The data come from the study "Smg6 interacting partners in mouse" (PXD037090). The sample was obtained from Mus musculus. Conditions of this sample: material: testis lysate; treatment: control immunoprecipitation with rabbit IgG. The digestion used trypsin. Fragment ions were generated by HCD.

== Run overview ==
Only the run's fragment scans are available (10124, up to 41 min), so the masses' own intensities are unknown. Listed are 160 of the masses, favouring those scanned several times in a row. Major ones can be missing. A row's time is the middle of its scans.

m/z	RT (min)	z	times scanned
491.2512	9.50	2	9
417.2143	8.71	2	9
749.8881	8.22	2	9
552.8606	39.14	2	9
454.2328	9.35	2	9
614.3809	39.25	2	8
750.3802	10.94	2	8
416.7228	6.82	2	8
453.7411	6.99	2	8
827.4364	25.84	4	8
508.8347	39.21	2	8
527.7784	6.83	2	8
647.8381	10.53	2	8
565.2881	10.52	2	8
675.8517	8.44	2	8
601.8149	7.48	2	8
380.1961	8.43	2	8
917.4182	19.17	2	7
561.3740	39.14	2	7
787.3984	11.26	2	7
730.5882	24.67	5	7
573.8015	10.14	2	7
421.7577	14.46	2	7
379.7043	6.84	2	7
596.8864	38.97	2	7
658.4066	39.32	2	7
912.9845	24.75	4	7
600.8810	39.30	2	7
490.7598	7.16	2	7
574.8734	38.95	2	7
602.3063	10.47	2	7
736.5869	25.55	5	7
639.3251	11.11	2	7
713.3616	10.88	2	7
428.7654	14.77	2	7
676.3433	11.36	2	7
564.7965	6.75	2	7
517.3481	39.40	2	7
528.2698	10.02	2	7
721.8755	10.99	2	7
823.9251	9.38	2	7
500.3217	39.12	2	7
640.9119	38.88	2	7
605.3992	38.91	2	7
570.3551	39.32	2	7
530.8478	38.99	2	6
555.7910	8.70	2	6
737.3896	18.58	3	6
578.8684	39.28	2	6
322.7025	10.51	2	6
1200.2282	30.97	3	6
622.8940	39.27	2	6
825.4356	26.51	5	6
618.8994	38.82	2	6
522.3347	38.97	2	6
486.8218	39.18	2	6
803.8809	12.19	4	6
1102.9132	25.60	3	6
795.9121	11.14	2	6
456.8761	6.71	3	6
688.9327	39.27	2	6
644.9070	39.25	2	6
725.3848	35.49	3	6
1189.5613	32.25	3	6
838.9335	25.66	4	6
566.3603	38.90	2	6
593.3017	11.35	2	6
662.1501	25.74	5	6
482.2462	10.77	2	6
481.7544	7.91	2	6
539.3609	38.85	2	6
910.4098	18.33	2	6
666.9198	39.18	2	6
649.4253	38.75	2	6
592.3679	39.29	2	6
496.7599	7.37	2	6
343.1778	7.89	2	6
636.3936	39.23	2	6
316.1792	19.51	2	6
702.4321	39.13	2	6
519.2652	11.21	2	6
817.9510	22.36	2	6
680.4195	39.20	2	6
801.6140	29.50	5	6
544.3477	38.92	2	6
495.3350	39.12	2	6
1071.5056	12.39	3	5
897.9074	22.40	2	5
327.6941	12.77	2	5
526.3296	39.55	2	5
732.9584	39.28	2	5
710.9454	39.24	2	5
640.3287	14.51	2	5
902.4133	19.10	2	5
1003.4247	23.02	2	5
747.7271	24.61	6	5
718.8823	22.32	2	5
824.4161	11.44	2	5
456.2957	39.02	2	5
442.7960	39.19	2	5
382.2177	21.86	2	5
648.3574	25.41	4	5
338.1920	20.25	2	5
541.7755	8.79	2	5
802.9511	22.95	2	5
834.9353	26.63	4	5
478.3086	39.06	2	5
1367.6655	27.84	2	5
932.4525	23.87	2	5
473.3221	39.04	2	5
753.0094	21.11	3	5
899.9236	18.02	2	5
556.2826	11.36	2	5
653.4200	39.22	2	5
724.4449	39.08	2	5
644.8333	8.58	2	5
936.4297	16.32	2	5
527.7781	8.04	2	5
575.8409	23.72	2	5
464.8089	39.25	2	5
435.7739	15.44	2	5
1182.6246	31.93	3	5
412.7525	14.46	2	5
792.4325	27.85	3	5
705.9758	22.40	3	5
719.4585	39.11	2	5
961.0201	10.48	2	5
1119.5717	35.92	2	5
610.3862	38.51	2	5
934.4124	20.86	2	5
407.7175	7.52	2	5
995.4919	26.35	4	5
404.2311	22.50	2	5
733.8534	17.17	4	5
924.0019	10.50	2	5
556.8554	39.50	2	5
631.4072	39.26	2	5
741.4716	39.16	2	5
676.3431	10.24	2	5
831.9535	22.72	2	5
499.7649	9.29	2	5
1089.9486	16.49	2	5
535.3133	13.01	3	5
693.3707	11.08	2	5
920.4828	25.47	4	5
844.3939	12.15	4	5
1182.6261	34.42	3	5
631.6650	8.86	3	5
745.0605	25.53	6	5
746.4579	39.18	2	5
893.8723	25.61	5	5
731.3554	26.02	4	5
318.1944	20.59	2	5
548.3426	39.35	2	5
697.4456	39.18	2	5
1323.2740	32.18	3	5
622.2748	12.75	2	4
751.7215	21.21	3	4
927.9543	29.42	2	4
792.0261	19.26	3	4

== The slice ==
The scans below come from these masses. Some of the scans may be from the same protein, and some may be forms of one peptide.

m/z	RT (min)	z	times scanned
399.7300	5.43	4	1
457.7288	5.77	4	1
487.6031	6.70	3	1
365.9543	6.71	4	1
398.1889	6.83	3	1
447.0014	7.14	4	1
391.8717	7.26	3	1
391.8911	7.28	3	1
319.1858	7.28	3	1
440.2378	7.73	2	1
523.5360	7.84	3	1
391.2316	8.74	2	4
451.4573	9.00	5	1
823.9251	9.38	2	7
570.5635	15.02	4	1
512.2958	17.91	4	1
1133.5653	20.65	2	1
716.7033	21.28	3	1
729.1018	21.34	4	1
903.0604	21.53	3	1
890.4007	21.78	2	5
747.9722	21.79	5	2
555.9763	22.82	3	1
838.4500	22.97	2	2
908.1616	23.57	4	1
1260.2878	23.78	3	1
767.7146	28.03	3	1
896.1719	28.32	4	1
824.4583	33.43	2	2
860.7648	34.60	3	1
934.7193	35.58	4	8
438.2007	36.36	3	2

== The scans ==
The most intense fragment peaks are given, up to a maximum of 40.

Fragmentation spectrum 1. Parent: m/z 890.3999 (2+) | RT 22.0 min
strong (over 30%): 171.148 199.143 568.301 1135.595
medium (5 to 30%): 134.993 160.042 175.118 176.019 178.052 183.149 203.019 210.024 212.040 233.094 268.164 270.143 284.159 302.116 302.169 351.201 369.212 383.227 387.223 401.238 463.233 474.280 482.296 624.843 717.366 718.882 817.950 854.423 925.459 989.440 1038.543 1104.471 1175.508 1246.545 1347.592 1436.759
Labelled peaks: none
What it could be: no peptide assigned

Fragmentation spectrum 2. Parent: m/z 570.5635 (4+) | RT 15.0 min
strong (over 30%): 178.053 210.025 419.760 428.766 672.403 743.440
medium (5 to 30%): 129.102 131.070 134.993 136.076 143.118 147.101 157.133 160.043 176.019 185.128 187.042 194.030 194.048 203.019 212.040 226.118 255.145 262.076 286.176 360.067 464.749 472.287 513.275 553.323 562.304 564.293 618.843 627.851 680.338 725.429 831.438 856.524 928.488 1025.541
Labelled peaks: none
What it could be: no peptide assigned

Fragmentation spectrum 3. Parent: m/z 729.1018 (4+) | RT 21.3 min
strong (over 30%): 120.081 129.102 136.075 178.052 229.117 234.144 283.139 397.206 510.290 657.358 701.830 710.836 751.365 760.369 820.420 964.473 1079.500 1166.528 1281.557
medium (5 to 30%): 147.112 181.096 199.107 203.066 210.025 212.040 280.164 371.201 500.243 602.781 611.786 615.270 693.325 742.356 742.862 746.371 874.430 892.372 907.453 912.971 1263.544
Labelled peaks: 147.112: y1; 371.201: b4; 500.243: b5; 615.270: b6; 892.372: b8; 611.786: b11(2+); 129.102: y1-H2O; 283.139: b3-NH3; 602.781: b11-H2O(2+); 120.081: F immonium; 136.075: Y immonium
What it could be:
1) NGKAEDNYKTTPAVLDSDGSYFLYNK selected as M+3 (55%)

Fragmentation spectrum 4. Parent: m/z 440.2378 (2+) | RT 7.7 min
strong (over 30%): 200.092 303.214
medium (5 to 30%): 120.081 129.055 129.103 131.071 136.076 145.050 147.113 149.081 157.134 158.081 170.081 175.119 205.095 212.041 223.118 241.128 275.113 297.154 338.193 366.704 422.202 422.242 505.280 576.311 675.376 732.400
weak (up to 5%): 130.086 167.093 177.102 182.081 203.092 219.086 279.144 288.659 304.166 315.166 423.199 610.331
Labelled peaks: 175.119: y1; 303.214: y2; 576.311: y5; 288.659: y5(2+); 675.376: y6; 338.193: y6(2+); 732.400: y7; 366.704: y7(2+); 205.095: b2; 304.166: b3; 177.102: a2; 315.166: GVAS internal; 120.081: F immonium
What it could be:
1) FGVASDKR (99%)

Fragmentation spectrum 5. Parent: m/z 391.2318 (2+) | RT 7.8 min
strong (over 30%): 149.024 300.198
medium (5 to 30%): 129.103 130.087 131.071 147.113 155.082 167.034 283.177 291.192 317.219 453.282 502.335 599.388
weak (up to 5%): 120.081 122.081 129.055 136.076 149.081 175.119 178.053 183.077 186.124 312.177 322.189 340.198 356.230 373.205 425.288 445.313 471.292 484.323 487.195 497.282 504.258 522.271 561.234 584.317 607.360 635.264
Labelled peaks: 147.113: y1; 317.219: y3; 445.313: y4; 502.335: y5; 599.388: y6; 300.198: y6(2+); 183.077: b2; 522.271: b6; 129.103: y1-H2O; 130.087: y1-NH3; 504.258: b6-H2O; 155.082: a2; 283.177: PGK internal; 340.198: PGKG internal; 356.230: GKGL internal; 453.282: PGKGL internal
What it could be:
1) (pyro)-QAPGKGLK (99%)

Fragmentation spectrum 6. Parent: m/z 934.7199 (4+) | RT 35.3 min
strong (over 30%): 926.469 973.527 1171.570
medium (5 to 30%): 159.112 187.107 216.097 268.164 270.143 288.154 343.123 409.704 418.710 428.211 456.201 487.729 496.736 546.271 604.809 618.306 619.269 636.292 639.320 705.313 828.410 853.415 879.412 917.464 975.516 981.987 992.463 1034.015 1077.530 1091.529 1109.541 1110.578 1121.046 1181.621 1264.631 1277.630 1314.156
Labelled peaks: 973.527: y9; 1110.578: y10; 1181.621: y11; 828.410: y15(2+); 926.469: y17(2+); 1034.015: y19(2+); 1077.530: y20(2+); 1121.046: y21(2+); 1171.570: y22(2+); 1314.156: y25(2+); 216.097: b2; 636.292: b6; 1109.541: b11; 917.464: y17-H2O(2+); 981.987: y18-NH3(2+); 343.123: b4-NH3; 619.269: b6-NH3; 705.313: b7-H2O; 992.463: b10-H2O; 1091.529: b11-H2O; 1277.630: b13-H2O; 159.112: SV-CO internal; 187.107: SV internal; 270.143: PAT internal; 288.154: SLS internal
What it could be:
1) QSSGLYSLSSVVSVTSSSQPVTC(cam)NVAHPATNTKVDK (90%)

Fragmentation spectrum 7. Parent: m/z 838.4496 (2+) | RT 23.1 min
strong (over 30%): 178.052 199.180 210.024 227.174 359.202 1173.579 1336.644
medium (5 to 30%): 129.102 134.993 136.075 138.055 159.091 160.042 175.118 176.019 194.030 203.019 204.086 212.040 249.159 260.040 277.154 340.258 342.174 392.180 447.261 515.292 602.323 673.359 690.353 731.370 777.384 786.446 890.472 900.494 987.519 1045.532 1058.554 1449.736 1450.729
Labelled peaks: none
What it could be: no reliable match

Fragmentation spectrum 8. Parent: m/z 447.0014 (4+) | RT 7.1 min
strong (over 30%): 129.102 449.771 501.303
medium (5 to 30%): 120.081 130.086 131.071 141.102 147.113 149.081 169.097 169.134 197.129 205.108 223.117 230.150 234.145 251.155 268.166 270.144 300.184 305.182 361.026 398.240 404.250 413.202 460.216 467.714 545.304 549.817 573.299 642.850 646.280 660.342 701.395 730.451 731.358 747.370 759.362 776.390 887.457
Labelled peaks: 147.113: y1; 234.145: y2; 305.182: y3; 404.250: y4; 501.303: y5; 251.155: y5(2+); 730.451: y7; 449.771: y9(2+); 300.184: y9(3+); 646.280: b6; 759.362: b7; 887.457: b8; 642.850: b12(2+); 129.102: y1-H2O; 130.086: y1-NH3; 268.166: PVA internal; 270.144: PAT internal; 398.240: KPAT internal; 460.216: SRES internal
What it could be:
1) ADSRESLKPATKPVASK (99%)

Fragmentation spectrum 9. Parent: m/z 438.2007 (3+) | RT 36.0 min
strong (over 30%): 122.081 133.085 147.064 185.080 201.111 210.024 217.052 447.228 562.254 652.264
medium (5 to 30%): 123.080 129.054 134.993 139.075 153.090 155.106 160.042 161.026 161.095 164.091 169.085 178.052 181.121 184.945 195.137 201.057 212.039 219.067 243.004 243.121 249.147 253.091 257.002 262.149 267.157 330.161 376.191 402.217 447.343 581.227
Labelled peaks: none
What it could be: none found

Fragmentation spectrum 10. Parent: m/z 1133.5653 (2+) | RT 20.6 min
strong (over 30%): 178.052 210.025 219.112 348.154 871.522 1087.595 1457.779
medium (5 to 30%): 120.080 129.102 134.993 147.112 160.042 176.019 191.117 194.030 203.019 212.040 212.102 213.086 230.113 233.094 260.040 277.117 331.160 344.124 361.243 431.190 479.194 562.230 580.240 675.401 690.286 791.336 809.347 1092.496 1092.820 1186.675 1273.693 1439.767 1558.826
Labelled peaks: none
What it could be: no peptide assigned

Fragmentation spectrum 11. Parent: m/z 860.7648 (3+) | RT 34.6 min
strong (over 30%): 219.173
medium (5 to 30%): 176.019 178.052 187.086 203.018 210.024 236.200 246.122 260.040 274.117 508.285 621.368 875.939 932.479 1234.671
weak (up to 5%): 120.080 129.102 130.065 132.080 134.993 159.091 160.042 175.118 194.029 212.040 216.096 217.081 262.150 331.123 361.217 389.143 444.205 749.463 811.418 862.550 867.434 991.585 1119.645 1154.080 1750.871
Labelled peaks: 175.118: y1; 262.150: y2; 361.217: y3; 508.285: y4; 621.368: y5; 749.463: y6; 862.550: y7; 991.585: y8; 1119.645: y9; 1234.671: y10; 811.418: y13(2+); 1750.871: y14; 875.939: y14(2+); 932.479: y15(2+); 1154.080: y19(2+); 274.117: b2; 389.143: b3; 246.122: a2; 331.123: DTN internal; 444.205: DTNL internal; 120.080: F immonium; 159.091: W immonium
What it could be:
1) SWDTNLIEC(cam)NLDQELKLFVSR (99%)

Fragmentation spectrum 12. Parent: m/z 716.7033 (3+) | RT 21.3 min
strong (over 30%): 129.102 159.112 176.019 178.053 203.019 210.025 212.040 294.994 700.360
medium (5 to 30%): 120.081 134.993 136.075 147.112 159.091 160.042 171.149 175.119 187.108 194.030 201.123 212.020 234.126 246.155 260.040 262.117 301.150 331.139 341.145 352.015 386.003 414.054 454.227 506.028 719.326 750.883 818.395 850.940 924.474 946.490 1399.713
Labelled peaks: 175.119: y1; 246.155: y2; 719.326: y7; 818.395: y8; 946.490: y9; 1399.713: y13; 700.360: y13(2+); 750.883: y14(2+); 850.940: y16(2+); 924.474: y17(2+); 187.108: b2; 301.150: b3; 159.112: a2; 341.145: PNE internal; 454.227: PNEI internal; 120.081: F immonium
What it could be:
1) SVNFSLTPNEIKVSAEGEAR (99%)

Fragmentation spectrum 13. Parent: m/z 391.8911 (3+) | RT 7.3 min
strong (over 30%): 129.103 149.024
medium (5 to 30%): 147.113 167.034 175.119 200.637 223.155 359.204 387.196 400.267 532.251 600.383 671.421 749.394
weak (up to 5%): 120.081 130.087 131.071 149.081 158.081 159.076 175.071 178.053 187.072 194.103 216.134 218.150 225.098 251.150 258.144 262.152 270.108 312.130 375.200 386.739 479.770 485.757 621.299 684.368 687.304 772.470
Labelled peaks: 175.119: y1; 400.267: y3; 200.637: y3(2+); 600.383: y5; 671.421: y6; 772.470: y7; 386.739: y7(2+); 479.770: y9(2+); 216.134: b2
What it could be:
1) SKDATASLPKR (99%)

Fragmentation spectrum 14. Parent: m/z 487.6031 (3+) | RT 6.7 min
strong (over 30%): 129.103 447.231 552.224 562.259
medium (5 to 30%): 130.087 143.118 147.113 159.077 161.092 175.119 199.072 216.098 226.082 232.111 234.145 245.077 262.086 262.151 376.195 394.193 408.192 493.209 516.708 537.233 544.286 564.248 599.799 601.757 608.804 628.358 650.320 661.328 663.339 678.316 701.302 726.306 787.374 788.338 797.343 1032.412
Labelled peaks: 147.113: y1; 234.145: y2; 129.103: y1-H2O; 130.087: y1-NH3; 628.358: y11-NH3(2+); 161.092: a2
What it could be:
1) TSQVEKTPKVESK (60%)
Another precursor seems to contribute: TC(cam)VADESHAGC(cam)EK, charge 3, m/z 488.53; its peaks: 262.086: b2; 493.209: y4; 564.248: y5; 701.302: y6; 788.338: y7

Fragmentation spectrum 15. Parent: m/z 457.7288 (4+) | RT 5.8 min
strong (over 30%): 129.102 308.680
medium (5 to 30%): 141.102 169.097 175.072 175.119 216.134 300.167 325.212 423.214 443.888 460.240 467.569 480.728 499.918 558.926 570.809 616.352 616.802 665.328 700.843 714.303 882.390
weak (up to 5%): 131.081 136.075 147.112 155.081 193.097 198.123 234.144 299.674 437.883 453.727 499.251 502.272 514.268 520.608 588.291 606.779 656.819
Labelled peaks: 175.119: y1; 616.352: y5; 308.680: y5(2+); 423.214: y7(2+); 480.728: y8(2+); 588.291: y10(2+); 616.802: y11(2+); 665.328: y12(2+); 443.888: y12(3+); 700.843: y13(2+); 467.569: y13(3+); 499.918: y14(3+); 499.251: b5; 606.779: b12(2+); 502.272: y4-NH3; 299.674: y5-H2O(2+); 300.167: y5-NH3(2+); 656.819: y12-NH3(2+); 175.072: a2; 141.102: PA-CO internal; 155.081: PG internal; 169.097: PA internal; 198.123: SK-H2O internal; 216.134: SK internal
What it could be:
1) DSKPAPGSKDNDPSRTR (99%)

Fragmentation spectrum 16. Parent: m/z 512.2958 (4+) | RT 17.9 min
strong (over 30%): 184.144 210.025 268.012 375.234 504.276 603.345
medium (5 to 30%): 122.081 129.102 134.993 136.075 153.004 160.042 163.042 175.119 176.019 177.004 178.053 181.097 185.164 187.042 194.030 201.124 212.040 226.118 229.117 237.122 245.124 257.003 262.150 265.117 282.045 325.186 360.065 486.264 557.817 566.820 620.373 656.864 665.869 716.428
Labelled peaks: 175.119: y1; 262.150: y2; 504.276: y4; 603.345: y5; 716.428: y6; 265.117: b2; 620.373: b5; 566.820: b10(2+); 665.869: b12(2+); 245.124: y2-NH3; 486.264: y4-H2O; 557.817: b10-H2O(2+); 656.864: b12-H2O(2+); 237.122: a2; 325.186: VPQ internal; 136.075: Y immonium
What it could be:
1) YTKKVPQVSTPTLVE(me)VSR (30%)

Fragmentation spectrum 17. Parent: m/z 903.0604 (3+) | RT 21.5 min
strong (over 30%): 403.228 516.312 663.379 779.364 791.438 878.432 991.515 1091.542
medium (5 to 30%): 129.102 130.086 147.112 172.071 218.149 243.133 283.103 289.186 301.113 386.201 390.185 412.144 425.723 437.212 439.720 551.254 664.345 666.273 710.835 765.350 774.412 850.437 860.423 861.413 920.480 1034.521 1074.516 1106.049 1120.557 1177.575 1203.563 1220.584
Labelled peaks: none
What it could be: no reliable match

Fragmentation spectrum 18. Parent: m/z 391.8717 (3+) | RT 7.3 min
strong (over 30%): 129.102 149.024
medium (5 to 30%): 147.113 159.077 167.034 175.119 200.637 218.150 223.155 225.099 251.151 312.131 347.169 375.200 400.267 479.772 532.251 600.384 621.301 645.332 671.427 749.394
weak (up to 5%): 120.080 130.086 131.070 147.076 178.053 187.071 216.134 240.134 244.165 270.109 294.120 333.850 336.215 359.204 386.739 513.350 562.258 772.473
Labelled peaks: 147.113: y1; 218.150: y2; 749.394: y6; 375.200: y6(2+); 333.850: y8(3+); 312.131: b3; 129.102: y1-H2O; 130.086: y1-NH3; 294.120: b3-H2O; 147.076: a2
What it could be:
1) SSHIPYRDAK (90%)
Another precursor seems to contribute: SKDATASLPKR, charge 3, m/z 391.89; its peaks: 175.119: y1; 216.134: b2; 400.267: y3; 513.350: y4; 600.384: y5; 772.473: y7

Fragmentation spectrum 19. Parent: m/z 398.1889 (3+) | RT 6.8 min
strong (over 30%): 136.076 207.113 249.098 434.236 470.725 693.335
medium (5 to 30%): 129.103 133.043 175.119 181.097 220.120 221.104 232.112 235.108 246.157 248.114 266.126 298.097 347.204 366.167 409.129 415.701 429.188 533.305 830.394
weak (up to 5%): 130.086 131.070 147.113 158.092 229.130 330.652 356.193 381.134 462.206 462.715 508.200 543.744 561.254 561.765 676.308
Labelled peaks: 175.119: y1; 246.157: y2; 347.204: y3; 434.236: y4; 533.305: y5; 693.335: y6; 830.394: y7; 415.701: y7(2+); 235.108: b2; 158.092: y1-NH3; 229.130: y2-NH3; 676.308: y6-NH3; 470.725: y8-H2O(2+); 207.113: a2; 266.126: QH internal; 298.097: HC(cam) internal; 429.188: YQH internal; 133.043: C(cam) immonium; 136.076: Y immonium
What it could be:
1) AYQHC(cam)VSTAR (99%)

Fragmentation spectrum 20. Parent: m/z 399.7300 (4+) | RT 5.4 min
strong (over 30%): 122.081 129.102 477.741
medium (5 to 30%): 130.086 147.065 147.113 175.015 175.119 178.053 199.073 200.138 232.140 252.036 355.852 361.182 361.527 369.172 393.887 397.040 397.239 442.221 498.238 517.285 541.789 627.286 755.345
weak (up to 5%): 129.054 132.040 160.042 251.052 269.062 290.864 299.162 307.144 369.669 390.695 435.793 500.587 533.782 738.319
Labelled peaks: none
What it could be: not identified

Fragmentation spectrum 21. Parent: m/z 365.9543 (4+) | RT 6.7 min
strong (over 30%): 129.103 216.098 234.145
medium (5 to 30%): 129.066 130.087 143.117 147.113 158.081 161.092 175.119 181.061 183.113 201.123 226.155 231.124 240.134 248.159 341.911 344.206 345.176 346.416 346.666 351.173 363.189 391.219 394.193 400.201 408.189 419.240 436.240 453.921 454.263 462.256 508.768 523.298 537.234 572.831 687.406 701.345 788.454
Labelled peaks: 147.113: y1; 234.145: y2; 363.189: y3; 462.256: y4; 687.406: y6; 344.206: y6(2+); 788.454: y7; 523.298: y9(2+); 572.831: y10(2+); 453.921: y12(3+); 129.103: y1-H2O; 130.087: y1-NH3; 345.176: y3-H2O; 161.092: a2; 454.263: PKVE internal
What it could be:
1) TSQVEKTPKVESK (99%)

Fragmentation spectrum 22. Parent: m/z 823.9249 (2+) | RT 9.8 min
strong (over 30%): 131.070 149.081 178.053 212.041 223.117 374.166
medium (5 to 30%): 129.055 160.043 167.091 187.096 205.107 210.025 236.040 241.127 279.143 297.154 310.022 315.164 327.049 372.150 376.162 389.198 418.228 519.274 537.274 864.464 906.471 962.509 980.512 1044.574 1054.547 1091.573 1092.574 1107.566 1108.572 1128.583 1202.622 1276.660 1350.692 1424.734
Labelled peaks: none
What it could be: not identified

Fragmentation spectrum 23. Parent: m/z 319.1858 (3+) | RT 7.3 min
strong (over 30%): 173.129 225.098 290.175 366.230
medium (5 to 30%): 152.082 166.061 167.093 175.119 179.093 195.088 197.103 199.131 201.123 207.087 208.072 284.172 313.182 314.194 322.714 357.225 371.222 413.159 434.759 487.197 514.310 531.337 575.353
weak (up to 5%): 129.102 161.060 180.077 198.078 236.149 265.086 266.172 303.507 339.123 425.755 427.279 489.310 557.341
Labelled peaks: 175.119: y1; 531.337: y4; 266.172: y4(2+); 322.714: y5(2+); 366.230: y6(2+); 434.759: y7(2+); 290.175: y7(3+); 225.098: b2; 314.194: y2-NH3; 427.279: y3-NH3; 514.310: y4-NH3; 357.225: y6-H2O(2+); 425.755: y7-H2O(2+); 207.087: b2-H2O; 197.103: a2; 313.182: precursor-H2O(3+); 173.129: SL-CO internal; 201.123: SL internal
What it could be:
1) SHSLSIRR (99%)

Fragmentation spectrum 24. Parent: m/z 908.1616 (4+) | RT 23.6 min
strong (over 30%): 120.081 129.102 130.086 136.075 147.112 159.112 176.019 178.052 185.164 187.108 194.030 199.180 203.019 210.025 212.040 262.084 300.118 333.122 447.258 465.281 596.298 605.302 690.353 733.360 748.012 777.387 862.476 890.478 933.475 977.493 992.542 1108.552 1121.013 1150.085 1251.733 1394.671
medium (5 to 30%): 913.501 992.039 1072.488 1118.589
Labelled peaks: 147.112: y1; 1072.488: y18(2+); 1121.013: y19(2+); 187.108: b2; 129.102: y1-H2O; 130.086: y1-NH3; 159.112: a2; 300.118: PSD internal; 120.081: F immonium; 136.075: Y immonium
What it could be:
1) SVSLTC(cam)M(ox)INGFYPSDISVEW(diox)EKNGKAEDNYK (30%)

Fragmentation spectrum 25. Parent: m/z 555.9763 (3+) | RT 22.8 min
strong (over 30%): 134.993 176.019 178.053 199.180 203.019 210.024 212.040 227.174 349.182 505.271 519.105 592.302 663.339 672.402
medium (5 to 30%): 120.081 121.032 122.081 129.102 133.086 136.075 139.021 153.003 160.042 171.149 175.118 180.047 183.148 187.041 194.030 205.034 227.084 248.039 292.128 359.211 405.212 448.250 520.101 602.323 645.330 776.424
Labelled peaks: 175.118: y1; 349.182: y3; 448.250: y4; 505.271: y5; 592.302: y6; 663.339: y7; 776.424: y8; 227.174: b2; 645.330: y7-H2O; 199.180: a2; 405.212: IYQ internal; 136.075: Y immonium
What it could be:
1) LLIYQASTLASGVSSR (75%)

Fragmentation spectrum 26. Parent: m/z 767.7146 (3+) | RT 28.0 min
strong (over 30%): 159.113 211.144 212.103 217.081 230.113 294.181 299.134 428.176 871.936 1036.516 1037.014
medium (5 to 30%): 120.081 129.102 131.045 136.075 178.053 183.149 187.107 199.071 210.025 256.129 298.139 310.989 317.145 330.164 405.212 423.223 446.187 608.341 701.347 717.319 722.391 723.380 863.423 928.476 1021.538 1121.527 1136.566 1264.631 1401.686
Labelled peaks: 294.181: y2; 423.223: y3; 608.341: y5; 1021.538: y8; 1136.566: y9; 1264.631: y10; 1401.686: y11; 701.347: y11(2+); 871.936: y14(2+); 928.476: y15(2+); 1036.516: y17(2+); 131.045: b1; 230.113: b2; 317.145: b3; 446.187: b4; 129.102: y1-H2O; 405.212: y3-H2O; 863.423: y14-NH3(2+); 212.103: b2-H2O; 299.134: b3-H2O; 428.176: b4-H2O; 159.113: VS-CO internal; 183.149: LP-CO internal; 187.107: VS internal; 199.071: SE-H2O internal; 211.144: LP internal; 217.081: SE internal; 330.164: SEL internal; 120.081: F immonium; 1037.014: y17(2+) 13C
What it could be:
1) (carb)-SVSELPIMHQDWLNGKEFK (90%)

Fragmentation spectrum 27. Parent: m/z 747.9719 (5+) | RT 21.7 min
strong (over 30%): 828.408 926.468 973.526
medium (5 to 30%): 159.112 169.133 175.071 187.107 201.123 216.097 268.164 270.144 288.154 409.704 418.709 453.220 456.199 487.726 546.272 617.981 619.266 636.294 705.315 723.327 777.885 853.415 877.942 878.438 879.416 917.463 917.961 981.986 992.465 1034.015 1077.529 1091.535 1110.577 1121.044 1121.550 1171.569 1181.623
Same neutral mass as scan 6, in a different charge state, but 14 min earlier. The peaks in common include that scan's y10, y11, y15(2+), y17(2+), y19(2+), y20(2+), y21(2+) and y22(2+).
Labelled peaks: 973.526: y9; 1110.577: y10; 1181.623: y11; 777.885: y14(2+); 828.408: y15(2+); 877.942: y16(2+); 926.468: y17(2+); 617.981: y17(3+); 1034.015: y19(2+); 1077.529: y20(2+); 1121.044: y21(2+); 1171.569: y22(2+); 216.097: b2; 636.294: b6; 723.327: b7; 917.463: y17-H2O(2+); 917.961: y17-NH3(2+); 981.986: y18-NH3(2+); 619.266: b6-NH3; 705.315: b7-H2O; 992.465: b10-H2O; 1091.535: b11-H2O; 159.112: SV-CO internal; 175.071: SS internal; 187.107: SV internal; 201.123: SL internal; 270.144: PAT internal; 288.154: SLS internal; 878.438: y16(2+) 13C; 1121.550: y21(2+) 13C
What it could be:
1) QSSGLYSLSSVVSVTSSSQPVTC(cam)NVAHPATNTKVDK (90%)

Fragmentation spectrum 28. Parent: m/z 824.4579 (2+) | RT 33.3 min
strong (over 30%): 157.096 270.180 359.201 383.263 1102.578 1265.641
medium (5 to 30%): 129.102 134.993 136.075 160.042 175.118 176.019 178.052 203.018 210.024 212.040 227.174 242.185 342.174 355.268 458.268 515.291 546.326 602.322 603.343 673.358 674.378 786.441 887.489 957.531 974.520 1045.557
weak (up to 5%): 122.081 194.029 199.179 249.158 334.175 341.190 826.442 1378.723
Labelled peaks: 175.118: y1; 359.201: y3; 458.268: y4; 515.291: y5; 602.322: y6; 673.358: y7; 786.441: y8; 887.489: y9; 974.520: y10; 1045.557: y11; 341.190: y3-H2O; 342.174: y3-NH3; 136.075: Y immonium
What it could be:
1) GLIYRASTLASGVPSR (99%)

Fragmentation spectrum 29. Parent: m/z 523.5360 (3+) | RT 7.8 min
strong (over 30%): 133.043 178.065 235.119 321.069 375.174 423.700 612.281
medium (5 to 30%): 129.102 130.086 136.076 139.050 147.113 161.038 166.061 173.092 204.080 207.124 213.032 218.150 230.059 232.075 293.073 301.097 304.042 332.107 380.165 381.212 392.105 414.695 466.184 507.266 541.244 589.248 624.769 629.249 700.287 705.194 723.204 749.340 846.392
Labelled peaks: 147.113: y1; 624.769: y10(2+); 321.069: b2; 129.102: y1-H2O; 130.086: y1-NH3; 133.043: a1; 293.073: a2
What it could be:
1) C(cam)C(cam)RDQGEEEEEK (60%)

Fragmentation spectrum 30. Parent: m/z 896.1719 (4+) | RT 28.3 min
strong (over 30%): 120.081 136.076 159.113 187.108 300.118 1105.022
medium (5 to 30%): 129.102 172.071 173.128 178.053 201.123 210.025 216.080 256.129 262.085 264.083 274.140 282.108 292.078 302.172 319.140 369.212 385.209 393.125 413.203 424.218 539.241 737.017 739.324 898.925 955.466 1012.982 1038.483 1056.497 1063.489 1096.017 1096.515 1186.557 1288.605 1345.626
Labelled peaks: 424.218: y3; 539.241: y4; 739.324: y6; 1038.483: y9; 898.925: y15(2+); 955.466: y16(2+); 1012.982: y17(2+); 1056.497: y18(2+); 1105.022: y19(2+); 737.017: y19(3+); 1186.557: y20(2+); 1288.605: y22(2+); 1345.626: y23(2+); 187.108: b2; 274.140: b3; 1063.489: b10; 129.102: y1-H2O; 1096.017: y19-H2O(2+); 1096.515: y19-NH3(2+); 256.129: b3-H2O; 369.212: b4-H2O; 159.113: a2; 172.071: NG internal; 173.128: SL-CO internal; 201.123: SL internal; 262.085: TC(cam) internal; 264.083: C(cam)M-CO internal; 282.108: PSD-H2O internal; 292.078: C(cam)M internal; 300.118: PSD internal; 302.172: SLT internal; 319.140: NGF internal; 393.125: TC(cam)M internal; 413.203: PSDI internal; 120.081: F immonium; 136.076: Y immonium
What it could be:
1) SVSLTC(cam)MINGFYPSDISVEWEKNGKAEDNYK (99%)

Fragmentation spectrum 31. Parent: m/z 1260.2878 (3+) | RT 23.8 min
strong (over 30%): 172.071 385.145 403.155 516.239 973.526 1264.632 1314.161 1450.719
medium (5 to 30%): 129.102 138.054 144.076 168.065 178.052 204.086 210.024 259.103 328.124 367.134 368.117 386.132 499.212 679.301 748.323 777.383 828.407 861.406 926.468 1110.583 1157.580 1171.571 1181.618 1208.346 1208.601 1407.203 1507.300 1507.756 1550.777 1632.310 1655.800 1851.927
Labelled peaks: 973.526: y9; 1110.583: y10; 1181.618: y11; 1655.800: y15; 828.407: y15(2+); 1851.927: y17; 926.468: y17(2+); 1171.571: y22(2+); 1314.161: y25(2+); 1407.203: y27(2+); 1450.719: y28(2+); 1550.777: y30(2+); 1632.310: y31(2+); 172.071: b1; 259.103: b2; 403.155: b4; 516.239: b5; 679.301: b6; 129.102: y1-H2O; 328.124: b3-H2O; 385.145: b4-H2O; 386.132: b4-NH3; 499.212: b5-NH3; 748.323: b7-H2O; 861.406: b8-H2O; 144.076: a1
What it could be:
1) (carb)-QSSGLYSLSSVVSVTSSSQPVTC(cam)NVAHPATNTKVDK (40%)

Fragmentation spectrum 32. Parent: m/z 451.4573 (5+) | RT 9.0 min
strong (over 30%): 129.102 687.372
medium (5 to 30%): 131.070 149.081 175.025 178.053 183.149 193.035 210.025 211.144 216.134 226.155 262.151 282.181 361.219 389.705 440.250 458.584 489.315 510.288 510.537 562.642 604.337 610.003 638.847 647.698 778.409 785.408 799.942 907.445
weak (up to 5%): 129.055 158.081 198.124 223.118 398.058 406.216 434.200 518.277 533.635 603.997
Labelled peaks: 262.151: y2; 361.219: y3; 489.315: y4; 604.337: y5; 778.409: y7; 389.705: y7(2+); 907.445: y8; 518.277: y9(2+); 638.847: y12(2+); 687.372: y13(2+); 458.584: y13(3+); 799.942: y15(2+); 533.635: y15(3+); 562.642: y16(3+); 610.003: y18(3+); 647.698: y19(3+); 216.134: b2; 198.124: b2-H2O; 282.181: PLA internal; 440.250: PLAAS internal
What it could be:
1) SKPLAASPKPGALKESSDKVSR (99%)

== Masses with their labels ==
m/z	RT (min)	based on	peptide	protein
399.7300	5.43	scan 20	unknown	-
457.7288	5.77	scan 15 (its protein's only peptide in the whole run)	DSKPAPGSKDNDPSRTR	Oxct2a (or a close relative) (rests on one peptide)
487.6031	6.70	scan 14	TSQVEKTPKVESK (uncertain)	Map1b, if the peptide is right
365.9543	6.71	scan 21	TSQVEKTPKVESK	Map1b
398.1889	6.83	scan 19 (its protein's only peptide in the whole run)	AYQHC(cam)VSTAR	Chchd6 (rests on one peptide)
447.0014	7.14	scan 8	ADSRESLKPATKPVASK	Map1b
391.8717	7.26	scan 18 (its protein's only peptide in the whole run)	SSHIPYRDAK	Kif27 (rests on one peptide)
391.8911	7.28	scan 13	SKDATASLPKR	Pcm1
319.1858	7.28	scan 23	SHSLSIRR	Wdr37
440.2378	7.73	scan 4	FGVASDKR	Pcm1
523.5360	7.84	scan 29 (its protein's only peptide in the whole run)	C(cam)C(cam)RDQGEEEEEK (uncertain)	Slc34a2, if the peptide is right (rests on one peptide)
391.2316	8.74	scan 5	(pyro)-QAPGKGLK	MAb 110 heavy chain (A0A0F7QZE4)
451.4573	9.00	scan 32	SKPLAASPKPGALKESSDKVSR	Map1b
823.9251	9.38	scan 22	unknown	-
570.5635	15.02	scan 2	unknown	-
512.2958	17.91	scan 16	YTKKVPQVSTPTLVE(me)VSR (only a guess)	ALB of Homo sapiens, a contaminant, if the peptide is right
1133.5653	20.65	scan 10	unknown	-
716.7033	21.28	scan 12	SVNFSLTPNEIKVSAEGEAR	Map1b
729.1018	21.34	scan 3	NGKAEDNYKTTPAVLDSDGSYFLYNK selected as M+3 (uncertain)	-
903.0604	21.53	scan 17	unknown	-
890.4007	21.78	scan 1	unknown	-
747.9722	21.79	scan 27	QSSGLYSLSSVVSVTSSSQPVTC(cam)NVAHPATNTKVDK	-
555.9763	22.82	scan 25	LLIYQASTLASGVSSR (uncertain)	-
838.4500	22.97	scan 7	unknown	-
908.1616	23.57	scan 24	SVSLTC(cam)M(ox)INGFYPSDISVEW(diox)EKNGKAEDNYK (only a guess)	-
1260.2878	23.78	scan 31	(carb)-QSSGLYSLSSVVSVTSSSQPVTC(cam)NVAHPATNTKVDK (only a guess)	-
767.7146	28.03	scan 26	(carb)-SVSELPIMHQDWLNGKEFK	Ighg1
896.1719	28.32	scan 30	SVSLTC(cam)MINGFYPSDISVEWEKNGKAEDNYK	-
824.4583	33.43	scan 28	GLIYRASTLASGVPSR	-
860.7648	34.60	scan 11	SWDTNLIEC(cam)NLDQELKLFVSR	Map1b
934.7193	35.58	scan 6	QSSGLYSLSSVVSVTSSSQPVTC(cam)NVAHPATNTKVDK	-
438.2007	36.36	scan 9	unknown	-

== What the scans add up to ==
- Scans 4 and 13: 2 peptides of Pericentriolar material 1 protein (Pcm1, Q9R0L6). These scans cover residues 52-59 and 153-163 of its 2025 residues.
- Scans 8, 11, 12, 21 and 32: 5 peptides of Microtubule-associated protein 1B (Map1b, P14873). These scans cover residues 65-85, 539-555, 571-583, 1271-1290 and 2261-2282 of its 2464 residues. Scan 14 may belong here too.